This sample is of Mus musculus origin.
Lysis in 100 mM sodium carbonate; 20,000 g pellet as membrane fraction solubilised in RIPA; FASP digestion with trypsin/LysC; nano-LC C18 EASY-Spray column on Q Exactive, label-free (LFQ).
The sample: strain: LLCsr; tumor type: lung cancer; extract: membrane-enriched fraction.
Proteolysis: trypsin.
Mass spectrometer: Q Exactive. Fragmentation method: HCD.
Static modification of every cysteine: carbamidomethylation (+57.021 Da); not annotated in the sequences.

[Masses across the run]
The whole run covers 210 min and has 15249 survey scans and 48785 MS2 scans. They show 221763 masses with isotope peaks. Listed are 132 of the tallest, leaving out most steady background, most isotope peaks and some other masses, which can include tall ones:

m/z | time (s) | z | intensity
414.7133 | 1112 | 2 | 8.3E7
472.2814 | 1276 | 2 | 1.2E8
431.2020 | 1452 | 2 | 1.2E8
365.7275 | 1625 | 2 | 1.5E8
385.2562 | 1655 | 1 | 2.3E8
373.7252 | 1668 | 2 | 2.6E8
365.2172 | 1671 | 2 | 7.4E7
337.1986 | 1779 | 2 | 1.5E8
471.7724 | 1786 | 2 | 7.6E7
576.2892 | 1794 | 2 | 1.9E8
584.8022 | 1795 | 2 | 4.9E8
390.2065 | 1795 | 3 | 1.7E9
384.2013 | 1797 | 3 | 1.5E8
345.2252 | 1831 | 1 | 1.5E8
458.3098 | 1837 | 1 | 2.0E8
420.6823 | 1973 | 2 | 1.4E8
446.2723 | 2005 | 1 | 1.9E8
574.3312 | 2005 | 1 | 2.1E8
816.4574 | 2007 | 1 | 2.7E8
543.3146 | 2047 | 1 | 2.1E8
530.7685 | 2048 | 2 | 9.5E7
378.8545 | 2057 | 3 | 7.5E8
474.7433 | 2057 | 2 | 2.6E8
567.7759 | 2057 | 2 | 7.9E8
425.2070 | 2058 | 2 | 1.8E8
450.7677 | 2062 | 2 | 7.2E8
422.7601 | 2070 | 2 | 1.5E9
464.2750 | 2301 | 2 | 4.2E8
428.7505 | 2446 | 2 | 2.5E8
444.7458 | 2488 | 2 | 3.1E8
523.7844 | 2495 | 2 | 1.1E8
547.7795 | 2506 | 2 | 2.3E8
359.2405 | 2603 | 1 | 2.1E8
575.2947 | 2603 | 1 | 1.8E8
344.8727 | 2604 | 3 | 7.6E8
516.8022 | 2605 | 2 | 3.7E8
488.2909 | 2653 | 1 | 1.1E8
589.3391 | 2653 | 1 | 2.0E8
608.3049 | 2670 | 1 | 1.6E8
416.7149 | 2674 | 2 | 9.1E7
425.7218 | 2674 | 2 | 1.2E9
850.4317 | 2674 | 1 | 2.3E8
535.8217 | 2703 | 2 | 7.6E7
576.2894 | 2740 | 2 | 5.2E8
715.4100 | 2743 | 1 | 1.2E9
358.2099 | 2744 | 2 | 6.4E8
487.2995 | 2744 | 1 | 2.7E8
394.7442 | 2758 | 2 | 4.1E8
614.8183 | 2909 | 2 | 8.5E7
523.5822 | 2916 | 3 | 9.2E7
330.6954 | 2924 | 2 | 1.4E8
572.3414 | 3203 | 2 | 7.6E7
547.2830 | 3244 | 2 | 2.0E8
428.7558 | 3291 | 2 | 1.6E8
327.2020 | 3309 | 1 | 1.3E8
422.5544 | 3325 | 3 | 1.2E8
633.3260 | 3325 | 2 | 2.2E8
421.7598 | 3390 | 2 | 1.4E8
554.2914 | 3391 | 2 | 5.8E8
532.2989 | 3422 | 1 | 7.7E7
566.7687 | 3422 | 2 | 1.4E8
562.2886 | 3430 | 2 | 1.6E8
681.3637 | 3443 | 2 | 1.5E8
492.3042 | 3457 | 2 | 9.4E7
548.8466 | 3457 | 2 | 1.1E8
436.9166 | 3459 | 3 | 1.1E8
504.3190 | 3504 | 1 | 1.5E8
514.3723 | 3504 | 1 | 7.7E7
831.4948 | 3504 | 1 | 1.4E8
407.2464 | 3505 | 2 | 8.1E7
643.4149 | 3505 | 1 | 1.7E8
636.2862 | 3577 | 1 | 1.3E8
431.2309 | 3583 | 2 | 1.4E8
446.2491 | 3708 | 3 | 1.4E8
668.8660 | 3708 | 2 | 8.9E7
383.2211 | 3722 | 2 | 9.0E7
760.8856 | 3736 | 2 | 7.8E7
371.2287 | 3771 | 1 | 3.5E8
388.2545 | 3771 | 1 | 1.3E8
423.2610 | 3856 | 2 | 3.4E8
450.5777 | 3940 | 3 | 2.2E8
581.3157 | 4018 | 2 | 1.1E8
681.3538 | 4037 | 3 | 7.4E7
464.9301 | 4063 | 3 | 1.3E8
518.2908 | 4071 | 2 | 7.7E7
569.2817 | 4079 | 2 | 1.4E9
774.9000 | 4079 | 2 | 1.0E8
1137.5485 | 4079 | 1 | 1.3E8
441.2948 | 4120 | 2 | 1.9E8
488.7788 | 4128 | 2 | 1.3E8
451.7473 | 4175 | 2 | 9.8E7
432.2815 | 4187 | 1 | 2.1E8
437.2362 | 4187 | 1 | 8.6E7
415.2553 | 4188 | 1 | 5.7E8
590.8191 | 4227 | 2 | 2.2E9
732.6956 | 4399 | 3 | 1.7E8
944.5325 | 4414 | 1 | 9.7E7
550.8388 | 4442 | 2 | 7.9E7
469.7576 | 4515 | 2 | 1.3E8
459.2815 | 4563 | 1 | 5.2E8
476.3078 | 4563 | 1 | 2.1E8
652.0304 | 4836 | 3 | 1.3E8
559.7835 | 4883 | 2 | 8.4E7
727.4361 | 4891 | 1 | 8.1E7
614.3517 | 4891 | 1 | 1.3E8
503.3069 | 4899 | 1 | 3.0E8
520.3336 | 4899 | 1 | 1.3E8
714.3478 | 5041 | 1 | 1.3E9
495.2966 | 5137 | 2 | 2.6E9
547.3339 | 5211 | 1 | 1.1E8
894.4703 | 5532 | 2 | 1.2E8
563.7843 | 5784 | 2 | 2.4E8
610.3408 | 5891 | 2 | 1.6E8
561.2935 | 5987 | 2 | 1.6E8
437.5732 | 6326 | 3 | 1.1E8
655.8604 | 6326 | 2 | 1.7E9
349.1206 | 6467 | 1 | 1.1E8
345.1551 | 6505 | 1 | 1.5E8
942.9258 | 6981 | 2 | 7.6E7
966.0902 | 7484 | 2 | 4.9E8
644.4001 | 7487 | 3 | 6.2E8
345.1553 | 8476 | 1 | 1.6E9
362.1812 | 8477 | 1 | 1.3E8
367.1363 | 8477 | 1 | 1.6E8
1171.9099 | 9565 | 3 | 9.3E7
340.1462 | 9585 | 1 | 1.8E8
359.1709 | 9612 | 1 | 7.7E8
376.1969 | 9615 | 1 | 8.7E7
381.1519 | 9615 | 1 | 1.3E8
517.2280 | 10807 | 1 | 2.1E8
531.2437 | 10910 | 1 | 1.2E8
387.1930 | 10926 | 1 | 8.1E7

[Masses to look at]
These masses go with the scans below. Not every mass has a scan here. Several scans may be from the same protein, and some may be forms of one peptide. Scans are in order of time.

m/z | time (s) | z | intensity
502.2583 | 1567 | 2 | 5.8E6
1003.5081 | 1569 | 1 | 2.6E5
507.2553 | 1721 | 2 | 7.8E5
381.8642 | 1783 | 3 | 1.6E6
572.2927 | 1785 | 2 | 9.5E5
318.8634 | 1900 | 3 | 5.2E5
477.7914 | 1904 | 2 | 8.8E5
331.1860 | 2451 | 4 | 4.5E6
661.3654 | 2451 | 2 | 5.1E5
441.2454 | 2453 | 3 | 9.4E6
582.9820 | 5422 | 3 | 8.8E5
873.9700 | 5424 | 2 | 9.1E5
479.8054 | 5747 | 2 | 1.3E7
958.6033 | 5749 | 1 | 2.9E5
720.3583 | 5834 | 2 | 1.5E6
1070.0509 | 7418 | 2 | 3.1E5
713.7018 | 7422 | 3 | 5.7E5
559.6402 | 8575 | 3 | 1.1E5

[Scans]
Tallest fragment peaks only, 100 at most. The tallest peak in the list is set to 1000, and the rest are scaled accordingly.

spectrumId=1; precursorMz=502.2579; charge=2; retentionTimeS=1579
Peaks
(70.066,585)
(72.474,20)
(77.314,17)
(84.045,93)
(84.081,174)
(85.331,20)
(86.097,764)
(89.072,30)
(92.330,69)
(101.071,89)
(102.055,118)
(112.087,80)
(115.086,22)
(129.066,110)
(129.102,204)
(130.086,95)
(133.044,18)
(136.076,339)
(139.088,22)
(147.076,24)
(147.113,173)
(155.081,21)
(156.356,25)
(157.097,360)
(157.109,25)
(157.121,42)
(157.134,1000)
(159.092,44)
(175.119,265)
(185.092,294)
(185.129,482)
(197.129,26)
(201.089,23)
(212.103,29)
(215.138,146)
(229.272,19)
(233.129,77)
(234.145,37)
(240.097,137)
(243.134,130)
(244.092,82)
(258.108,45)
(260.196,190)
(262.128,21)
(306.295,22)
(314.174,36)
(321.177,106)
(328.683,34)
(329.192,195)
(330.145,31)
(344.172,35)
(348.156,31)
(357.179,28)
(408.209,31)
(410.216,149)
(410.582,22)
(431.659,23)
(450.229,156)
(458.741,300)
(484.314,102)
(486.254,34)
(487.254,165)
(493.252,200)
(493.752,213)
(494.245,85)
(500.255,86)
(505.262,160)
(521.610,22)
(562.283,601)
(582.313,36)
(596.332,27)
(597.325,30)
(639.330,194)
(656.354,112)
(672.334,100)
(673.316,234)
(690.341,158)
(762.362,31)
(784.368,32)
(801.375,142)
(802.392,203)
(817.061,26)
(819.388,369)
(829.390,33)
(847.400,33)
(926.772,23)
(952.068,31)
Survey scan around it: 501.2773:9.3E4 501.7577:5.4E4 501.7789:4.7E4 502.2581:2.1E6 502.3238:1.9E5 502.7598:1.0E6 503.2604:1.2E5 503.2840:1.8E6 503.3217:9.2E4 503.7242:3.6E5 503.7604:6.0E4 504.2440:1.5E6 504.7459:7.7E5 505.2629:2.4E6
Peak identities:
ion	m/z
y1 +K	147.113
y2 +S	234.145
y3 +S	321.177
y4 +S	408.209
y5 +P	505.262
y6 +G	562.283
y7 +Q	690.341
y8 +E	819.388
b2 +AL	185.129
b3 +E	314.174
y1-H2O	129.102
y1-NH3	130.086
y5-H2O	487.254
y7-H2O	672.334
y7-NH3	673.316
y8-H2O	801.375
a2	157.134
parent-H2O(2+)	493.252
internal-GP	155.081
internal-PS-CO	157.097
internal-PS	185.092
internal-LE-CO	215.138
internal-EQ-H2O	240.097
internal-LE	243.134
internal-EQ	258.108
imm. P	70.066
imm. E-H2O	84.045
imm. K-NH3	84.081
imm. L/I	86.097
imm. Q	101.071
imm. E	102.055
parent-H2O(2+) iso1	493.752
Call: ALEQGPSSSK (almost certain, 99%)
From: E3 ubiquitin-protein ligase UHRF1 (Uhrf1, Q8VDF2)

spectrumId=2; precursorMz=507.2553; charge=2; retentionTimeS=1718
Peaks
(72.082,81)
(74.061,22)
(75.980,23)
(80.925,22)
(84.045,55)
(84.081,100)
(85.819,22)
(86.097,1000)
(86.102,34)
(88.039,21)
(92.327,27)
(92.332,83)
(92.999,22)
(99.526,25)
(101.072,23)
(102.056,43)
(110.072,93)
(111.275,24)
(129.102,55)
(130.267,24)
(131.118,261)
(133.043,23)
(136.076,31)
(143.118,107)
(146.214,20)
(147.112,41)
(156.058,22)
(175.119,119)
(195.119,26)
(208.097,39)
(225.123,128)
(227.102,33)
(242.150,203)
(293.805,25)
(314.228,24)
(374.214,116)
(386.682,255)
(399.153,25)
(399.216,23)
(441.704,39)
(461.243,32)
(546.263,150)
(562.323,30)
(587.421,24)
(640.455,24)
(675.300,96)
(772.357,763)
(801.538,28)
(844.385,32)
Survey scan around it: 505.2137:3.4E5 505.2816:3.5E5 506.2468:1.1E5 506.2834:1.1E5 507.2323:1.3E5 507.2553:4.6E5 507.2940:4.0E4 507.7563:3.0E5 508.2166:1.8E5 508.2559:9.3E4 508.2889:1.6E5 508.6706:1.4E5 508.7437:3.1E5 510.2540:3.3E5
Peak identities:
ion	m/z
y1 +R	175.119
y3 +AQ	374.214
y5 +GD	546.263
y6 +E	675.300
y7 +P	772.357
y7(2+)	386.682
b2 +IQ	242.150
y8-H2O(2+)	441.704
b2-NH3	225.123
internal-PE	227.102
internal-PEGD	399.153
imm. E-H2O	84.045
imm. L/I	86.097
imm. D	88.039
imm. Q	101.072
imm. E	102.056
Call: IQPEGDAQR (almost certain, 99%)
From: Complex I assembly factor TIMMDC1, mitochondrial (Timmdc1, Q8BUY5)

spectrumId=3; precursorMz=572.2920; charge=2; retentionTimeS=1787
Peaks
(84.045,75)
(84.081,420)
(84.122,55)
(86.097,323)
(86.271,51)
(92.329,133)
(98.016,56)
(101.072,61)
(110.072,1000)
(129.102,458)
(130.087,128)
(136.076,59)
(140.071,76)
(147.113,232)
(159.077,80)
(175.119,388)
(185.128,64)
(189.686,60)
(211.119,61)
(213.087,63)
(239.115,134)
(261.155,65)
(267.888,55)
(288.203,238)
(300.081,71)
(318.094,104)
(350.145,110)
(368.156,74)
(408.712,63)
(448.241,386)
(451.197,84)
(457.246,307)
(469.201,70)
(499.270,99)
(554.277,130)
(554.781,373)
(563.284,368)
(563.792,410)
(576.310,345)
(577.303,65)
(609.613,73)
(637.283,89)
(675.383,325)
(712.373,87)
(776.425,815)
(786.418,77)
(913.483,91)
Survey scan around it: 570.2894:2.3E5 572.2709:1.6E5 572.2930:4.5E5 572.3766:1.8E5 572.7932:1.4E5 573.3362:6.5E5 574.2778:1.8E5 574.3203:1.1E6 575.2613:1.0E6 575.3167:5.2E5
Peak identities:
ion	m/z
y1 +R	175.119
y5	576.310
y6 +V	675.383
y7 +T	776.425
y8 +H	913.483
y8(2+)	457.246
b3 +ETH	368.156
b4 +T	469.201
y8-H2O(2+)	448.241
b2-H2O	213.087
b3-H2O	350.145
b4-H2O	451.197
parent-H2O(2+)	563.284
internal-TH-CO	211.119
internal-TH	239.115
imm. E-H2O	84.045
imm. L/I	86.097
imm. H	110.072
Call: ETHTVNSLSR (almost certain, 99%)
From: E3 ubiquitin-protein ligase UHRF1 (Uhrf1, Q8VDF2)

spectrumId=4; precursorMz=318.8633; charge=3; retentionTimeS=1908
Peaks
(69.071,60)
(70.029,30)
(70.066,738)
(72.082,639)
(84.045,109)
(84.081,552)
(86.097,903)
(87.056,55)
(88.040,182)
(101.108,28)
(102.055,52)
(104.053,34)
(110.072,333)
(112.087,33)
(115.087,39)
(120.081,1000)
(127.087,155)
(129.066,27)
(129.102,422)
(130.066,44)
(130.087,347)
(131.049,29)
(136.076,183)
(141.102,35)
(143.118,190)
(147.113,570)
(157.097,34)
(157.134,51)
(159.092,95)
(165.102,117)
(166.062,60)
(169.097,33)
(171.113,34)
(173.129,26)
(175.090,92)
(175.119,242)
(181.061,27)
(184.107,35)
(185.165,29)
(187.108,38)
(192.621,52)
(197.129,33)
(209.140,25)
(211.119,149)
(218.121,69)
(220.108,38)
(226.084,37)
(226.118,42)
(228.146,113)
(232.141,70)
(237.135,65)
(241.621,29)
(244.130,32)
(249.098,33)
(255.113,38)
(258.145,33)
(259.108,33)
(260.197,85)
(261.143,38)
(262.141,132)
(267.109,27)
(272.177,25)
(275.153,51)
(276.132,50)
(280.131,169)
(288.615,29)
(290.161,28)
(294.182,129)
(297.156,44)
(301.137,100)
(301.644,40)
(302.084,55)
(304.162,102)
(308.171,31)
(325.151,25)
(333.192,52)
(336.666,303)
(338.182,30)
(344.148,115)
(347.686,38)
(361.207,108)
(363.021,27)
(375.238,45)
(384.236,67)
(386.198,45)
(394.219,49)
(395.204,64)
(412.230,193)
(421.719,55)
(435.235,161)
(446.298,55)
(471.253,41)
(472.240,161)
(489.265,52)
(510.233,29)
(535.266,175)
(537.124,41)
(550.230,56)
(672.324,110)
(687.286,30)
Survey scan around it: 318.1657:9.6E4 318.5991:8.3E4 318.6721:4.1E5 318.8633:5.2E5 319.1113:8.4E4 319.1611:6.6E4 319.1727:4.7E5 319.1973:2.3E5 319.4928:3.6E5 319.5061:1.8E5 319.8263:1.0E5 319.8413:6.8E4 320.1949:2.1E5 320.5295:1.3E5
Peak identities:
ion	m/z
y1 +K	147.113
y2 +I	260.197
y4 +SV	446.298
y5(2+) +P	272.177
b2 +AR	228.146
b4 +PS	412.230
y1-H2O	129.102
y1-NH3	130.087
b2-NH3	211.119
b3-NH3	308.171
b4-H2O	394.219
b4-NH3	395.204
a4	384.236
imm. P	70.066
imm. V	72.082
imm. K-NH3	84.081
imm. L/I	86.097
imm. K	101.108
imm. R-NH3	112.087
Call: ARPSPSVIK (almost certain, 99%)
From: Heterochromatin protein 1-binding protein 3 (Hp1bp3, Q3TEA8)

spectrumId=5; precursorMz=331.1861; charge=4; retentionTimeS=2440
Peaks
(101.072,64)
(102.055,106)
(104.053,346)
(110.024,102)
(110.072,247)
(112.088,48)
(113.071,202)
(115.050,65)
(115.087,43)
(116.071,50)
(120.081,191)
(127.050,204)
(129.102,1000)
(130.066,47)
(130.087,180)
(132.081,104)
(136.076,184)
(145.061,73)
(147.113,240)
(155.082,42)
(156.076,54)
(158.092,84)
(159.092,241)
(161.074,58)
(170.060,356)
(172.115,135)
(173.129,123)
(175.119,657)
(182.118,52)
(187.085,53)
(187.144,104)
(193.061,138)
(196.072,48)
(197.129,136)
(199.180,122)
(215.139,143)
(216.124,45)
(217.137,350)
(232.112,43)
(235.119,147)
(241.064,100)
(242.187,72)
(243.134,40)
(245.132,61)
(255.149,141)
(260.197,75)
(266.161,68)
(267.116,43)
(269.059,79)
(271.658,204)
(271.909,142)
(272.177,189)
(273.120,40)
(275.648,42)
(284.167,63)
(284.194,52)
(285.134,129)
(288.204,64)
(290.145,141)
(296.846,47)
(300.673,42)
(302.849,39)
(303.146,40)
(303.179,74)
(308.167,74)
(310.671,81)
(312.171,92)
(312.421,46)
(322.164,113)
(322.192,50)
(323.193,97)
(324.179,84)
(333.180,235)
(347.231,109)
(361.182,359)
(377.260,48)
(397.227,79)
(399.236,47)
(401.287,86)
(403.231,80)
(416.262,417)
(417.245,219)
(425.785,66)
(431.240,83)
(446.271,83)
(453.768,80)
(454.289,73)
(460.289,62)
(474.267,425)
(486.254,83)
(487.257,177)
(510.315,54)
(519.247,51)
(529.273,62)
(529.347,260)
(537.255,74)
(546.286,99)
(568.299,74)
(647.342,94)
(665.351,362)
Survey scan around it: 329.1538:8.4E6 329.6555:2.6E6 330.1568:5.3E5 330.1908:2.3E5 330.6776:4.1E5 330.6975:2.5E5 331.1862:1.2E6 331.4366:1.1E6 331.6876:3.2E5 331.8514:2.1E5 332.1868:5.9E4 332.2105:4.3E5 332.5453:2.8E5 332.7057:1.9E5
Peak identities:
ion	m/z
y1 +K	147.113
y3 +FH	431.240
y3(2+)	216.124
y4 +H	568.299
y5 +P	665.351
y5(2+)	333.180
y6(2+) +K	397.227
y7(2+) +L	453.768
y7(3+)	302.849
y8(2+) +I	510.315
y10(3+) +GM	403.231
y1-H2O	129.102
y1-NH3	130.087
y2-H2O	266.161
imm. M	104.053
imm. H	110.072
imm. F	120.081
Call: NGMILKPHFHK (almost certain, 99%)
From: Large ribosomal subunit protein eL13 (Rpl13, P47963)

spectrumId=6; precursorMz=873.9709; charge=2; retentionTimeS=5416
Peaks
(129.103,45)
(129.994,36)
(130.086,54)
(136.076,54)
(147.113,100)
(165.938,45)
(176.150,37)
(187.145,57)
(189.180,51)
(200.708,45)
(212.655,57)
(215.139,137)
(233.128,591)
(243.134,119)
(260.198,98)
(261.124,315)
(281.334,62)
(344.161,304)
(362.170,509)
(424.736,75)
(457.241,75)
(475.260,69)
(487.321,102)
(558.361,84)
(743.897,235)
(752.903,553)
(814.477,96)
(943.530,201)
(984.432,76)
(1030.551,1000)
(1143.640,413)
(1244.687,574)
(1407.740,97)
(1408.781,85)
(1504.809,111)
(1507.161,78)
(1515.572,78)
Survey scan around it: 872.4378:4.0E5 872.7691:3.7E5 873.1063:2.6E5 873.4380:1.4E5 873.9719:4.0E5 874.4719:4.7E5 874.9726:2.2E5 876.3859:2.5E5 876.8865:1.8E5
Peak identities:
ion	m/z
y1 +K	147.113
y2 +I	260.198
y4 +NL	487.321
y5 +A	558.361
y7 +QQ	814.477
y8 +E	943.530
y9 +S	1030.551
y10 +L	1143.640
y11 +T	1244.687
y12 +Y	1407.740
y13 +P	1504.809
y13(2+)	752.903
b2 +LE	243.134
y1-H2O	129.103
y1-NH3	130.086
y13-H2O(2+)	743.897
a2	215.139
internal-PY-CO	233.128
internal-PY	261.124
internal-PYT-H2O	344.161
internal-PYT	362.170
imm. Y	136.076
Call: LEPYTLSEQQANLIK (almost certain, 99%)
From: E3 ubiquitin-protein ligase UHRF1 (Uhrf1, Q8VDF2)

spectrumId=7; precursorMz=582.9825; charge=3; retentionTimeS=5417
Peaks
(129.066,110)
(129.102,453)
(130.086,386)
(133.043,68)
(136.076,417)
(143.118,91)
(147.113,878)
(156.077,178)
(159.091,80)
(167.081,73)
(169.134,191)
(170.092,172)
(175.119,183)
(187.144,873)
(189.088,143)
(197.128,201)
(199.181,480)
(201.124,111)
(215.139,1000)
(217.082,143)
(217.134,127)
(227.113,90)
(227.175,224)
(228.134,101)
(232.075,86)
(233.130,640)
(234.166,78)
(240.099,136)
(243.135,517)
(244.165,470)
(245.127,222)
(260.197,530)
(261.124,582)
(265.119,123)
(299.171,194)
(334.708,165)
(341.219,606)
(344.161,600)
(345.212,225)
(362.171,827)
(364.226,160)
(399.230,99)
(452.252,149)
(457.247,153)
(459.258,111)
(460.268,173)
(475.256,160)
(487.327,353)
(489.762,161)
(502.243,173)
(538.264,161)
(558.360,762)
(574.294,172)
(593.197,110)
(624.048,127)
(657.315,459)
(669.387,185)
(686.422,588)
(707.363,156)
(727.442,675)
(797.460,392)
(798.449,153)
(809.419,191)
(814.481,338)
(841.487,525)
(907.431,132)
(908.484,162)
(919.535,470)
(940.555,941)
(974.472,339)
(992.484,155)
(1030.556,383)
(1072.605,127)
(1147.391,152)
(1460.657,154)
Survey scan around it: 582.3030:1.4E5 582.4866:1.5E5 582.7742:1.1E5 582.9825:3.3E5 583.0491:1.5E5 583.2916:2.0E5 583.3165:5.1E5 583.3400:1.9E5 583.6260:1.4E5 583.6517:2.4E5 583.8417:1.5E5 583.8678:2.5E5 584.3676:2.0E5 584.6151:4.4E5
Same neutral mass as scan 6, at another charge and at about the same time. Recurring here: that scan's b2, y1, y2, y4, y5, y7 and y9.
Peak identities:
ion	m/z
y1 +K	147.113
y2 +I	260.197
y3(2+) +L	187.144
y4 +N	487.327
y4(2+)	244.165
y5 +A	558.360
y6 +Q	686.422
y7 +Q	814.481
y9 +SE	1030.556
b2 +LE	243.135
y1-H2O	129.102
y1-NH3	130.086
y6-NH3	669.387
y7-NH3	797.460
y7-NH3(2+)	399.230
a2	215.139
internal-ANL	299.171
internal-NLI	341.219
internal-PYT-H2O	344.161
internal-PYT	362.171
internal-PYTL	475.256
imm. Y	136.076
Call: LEPYTLSEQQANLIK (almost certain, 99%)
From: E3 ubiquitin-protein ligase UHRF1 (Uhrf1, Q8VDF2)

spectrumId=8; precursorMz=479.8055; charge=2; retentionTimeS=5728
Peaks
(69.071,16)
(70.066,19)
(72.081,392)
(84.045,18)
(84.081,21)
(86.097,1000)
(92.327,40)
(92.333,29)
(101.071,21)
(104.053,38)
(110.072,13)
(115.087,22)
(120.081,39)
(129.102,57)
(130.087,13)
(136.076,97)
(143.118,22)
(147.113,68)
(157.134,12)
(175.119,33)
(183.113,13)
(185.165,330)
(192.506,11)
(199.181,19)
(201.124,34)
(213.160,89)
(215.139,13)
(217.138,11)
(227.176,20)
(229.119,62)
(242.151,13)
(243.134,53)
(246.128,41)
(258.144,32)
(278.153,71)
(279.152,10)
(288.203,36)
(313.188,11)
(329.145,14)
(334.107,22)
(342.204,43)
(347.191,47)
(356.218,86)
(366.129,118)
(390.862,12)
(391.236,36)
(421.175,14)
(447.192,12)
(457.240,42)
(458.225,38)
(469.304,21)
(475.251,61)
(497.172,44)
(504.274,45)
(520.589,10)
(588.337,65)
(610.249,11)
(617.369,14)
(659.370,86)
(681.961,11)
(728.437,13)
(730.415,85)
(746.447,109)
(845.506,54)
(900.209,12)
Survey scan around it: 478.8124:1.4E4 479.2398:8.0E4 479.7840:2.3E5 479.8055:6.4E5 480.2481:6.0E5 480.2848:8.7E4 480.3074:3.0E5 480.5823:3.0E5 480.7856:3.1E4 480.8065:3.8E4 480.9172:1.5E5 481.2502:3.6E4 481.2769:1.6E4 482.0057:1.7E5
Peak identities:
ion	m/z
y1 +K	147.113
y2 +M	278.153
y3 +L	391.236
y6 +EIL	746.447
b2 +IV	213.160
b3 +E	342.204
y1-H2O	129.102
y1-NH3	130.087
y6-H2O	728.437
a2	185.165
internal-IL-CO	199.181
internal-VE-CO	201.124
internal-EI-CO	215.139
internal-IL	227.176
internal-VE	229.119
internal-EI	243.134
internal-EIL	356.218
internal-EILL	469.304
imm. V	72.081
imm. E-H2O	84.045
imm. K-NH3	84.081
imm. L/I	86.097
imm. M	104.053
Call: IVEILLMK (almost certain, 99%)
From: RNA binding motif protein, X-linked-like-1 (Rbmxl1, Q91VM5)

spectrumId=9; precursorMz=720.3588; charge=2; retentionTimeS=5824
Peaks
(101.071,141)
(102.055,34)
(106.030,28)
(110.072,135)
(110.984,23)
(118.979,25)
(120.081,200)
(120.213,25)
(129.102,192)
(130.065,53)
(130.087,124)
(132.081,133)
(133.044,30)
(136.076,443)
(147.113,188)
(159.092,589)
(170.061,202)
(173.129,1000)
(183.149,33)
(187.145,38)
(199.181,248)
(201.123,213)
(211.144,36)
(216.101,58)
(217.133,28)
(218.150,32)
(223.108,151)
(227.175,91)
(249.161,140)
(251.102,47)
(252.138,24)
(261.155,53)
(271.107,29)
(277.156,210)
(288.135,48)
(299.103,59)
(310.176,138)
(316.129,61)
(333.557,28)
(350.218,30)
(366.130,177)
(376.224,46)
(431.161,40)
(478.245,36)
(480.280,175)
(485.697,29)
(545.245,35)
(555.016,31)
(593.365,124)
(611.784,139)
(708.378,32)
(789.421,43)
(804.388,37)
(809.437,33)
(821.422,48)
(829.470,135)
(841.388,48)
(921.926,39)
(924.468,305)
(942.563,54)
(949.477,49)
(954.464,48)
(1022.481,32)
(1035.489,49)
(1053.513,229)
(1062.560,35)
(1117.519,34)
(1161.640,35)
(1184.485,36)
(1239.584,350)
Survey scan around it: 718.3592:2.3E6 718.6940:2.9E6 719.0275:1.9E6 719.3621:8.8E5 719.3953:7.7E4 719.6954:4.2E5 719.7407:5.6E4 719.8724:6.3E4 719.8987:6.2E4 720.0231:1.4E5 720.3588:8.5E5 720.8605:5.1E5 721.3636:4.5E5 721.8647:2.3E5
Peak identities:
ion	m/z
y1 +K	147.113
y2 +Y	310.176
y4 +GL	480.280
y5 +L	593.365
y7 +TD	809.437
y8 +D	924.468
y9 +E	1053.513
y10 +W	1239.584
b2 +TV	201.123
y1-H2O	129.102
y1-NH3	130.087
y9-H2O	1035.489
y10-NH3(2+)	611.784
a2	173.129
internal-LY-CO	249.161
internal-LY	277.156
internal-WE-CO	288.135
internal-WE	316.129
imm. E	102.055
imm. Y	136.076
imm. W	159.092
Call: TVWEDTDLGLYK (almost certain, 99%)
From: E3 ubiquitin-protein ligase UHRF1 (Uhrf1, Q8VDF2)

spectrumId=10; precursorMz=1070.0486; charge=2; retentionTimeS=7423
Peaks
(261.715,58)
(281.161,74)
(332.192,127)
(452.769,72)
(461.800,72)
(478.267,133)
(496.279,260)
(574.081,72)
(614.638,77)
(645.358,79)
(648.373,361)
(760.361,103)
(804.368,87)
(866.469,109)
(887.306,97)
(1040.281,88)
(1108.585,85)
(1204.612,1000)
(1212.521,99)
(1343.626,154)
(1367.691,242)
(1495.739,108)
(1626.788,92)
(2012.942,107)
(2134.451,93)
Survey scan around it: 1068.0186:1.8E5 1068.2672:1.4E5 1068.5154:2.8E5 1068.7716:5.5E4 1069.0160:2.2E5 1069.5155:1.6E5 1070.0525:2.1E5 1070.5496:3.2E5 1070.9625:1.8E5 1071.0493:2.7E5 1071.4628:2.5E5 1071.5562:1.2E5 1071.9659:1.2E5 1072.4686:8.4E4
Peak identities:
ion	m/z
y3 +ANK	332.192
y6 +EAL	645.358
y11	1204.612
y12 +Y	1367.691
y13 +Q	1495.739
y14 +M	1626.788
b3-H2O	281.161
b5-NH3	496.279
Call: QLGLTMQYPEGYLEALANK (highly likely, 90%)
From: E3 ubiquitin-protein ligase UHRF1 (Uhrf1, Q8VDF2)

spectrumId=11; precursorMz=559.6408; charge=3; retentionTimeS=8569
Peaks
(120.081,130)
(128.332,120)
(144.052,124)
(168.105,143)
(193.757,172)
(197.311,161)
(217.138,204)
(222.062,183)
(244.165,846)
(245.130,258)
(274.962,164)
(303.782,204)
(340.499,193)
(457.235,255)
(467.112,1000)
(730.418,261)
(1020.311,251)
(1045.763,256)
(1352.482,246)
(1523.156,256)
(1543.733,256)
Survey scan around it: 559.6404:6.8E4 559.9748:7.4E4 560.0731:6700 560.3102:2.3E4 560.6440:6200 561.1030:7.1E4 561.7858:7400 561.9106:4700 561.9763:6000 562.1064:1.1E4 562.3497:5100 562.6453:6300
Peak identities:
ion	m/z
y2 +PK	244.165
y6	730.418
b2 +IM	245.130
a2	217.138
imm. F	120.081
Call: IMFVDEVLMIELPK (about even, 60%); else another sequence or form (about even, 40%)
From: E3 ubiquitin-protein ligase UHRF1 (Uhrf1, Q8VDF2), if the peptide is right

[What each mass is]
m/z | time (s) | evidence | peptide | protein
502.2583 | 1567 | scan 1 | ALEQGPSSSK | Uhrf1
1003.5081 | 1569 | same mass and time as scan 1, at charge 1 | ALEQGPSSSK | Uhrf1
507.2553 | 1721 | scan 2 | IQPEGDAQR | Timmdc1
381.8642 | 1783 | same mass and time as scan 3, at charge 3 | ETHTVNSLSR | Uhrf1
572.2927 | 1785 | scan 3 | ETHTVNSLSR | Uhrf1
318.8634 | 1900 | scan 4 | ARPSPSVIK | Hp1bp3
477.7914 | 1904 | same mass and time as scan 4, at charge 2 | ARPSPSVIK | Hp1bp3
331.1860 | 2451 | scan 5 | NGMILKPHFHK | Rpl13
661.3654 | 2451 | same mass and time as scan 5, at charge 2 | NGMILKPHFHK | Rpl13
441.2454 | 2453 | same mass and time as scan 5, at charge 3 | NGMILKPHFHK | Rpl13
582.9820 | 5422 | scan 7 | LEPYTLSEQQANLIK | Uhrf1
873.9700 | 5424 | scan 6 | LEPYTLSEQQANLIK | Uhrf1
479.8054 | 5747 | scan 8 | IVEILLMK | Rbmxl1
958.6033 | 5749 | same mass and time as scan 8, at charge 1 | IVEILLMK | Rbmxl1
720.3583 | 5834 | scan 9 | TVWEDTDLGLYK | Uhrf1
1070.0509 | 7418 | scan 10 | QLGLTMQYPEGYLEALANK | Uhrf1
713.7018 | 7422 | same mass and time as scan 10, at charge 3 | QLGLTMQYPEGYLEALANK | Uhrf1
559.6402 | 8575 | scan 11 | IMFVDEVLMIELPK (uncertain) | Uhrf1, if the peptide is right

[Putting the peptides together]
- Scans 1, 3, 6, 7, 9 and 10: 5 peptides of E3 ubiquitin-protein ligase UHRF1 (Uhrf1, Q8VDF2). These scans cover residues 12-21, 121-132, 604-622, 632-641 and 665-679 of its 782 residues. Scan 11 may belong here too.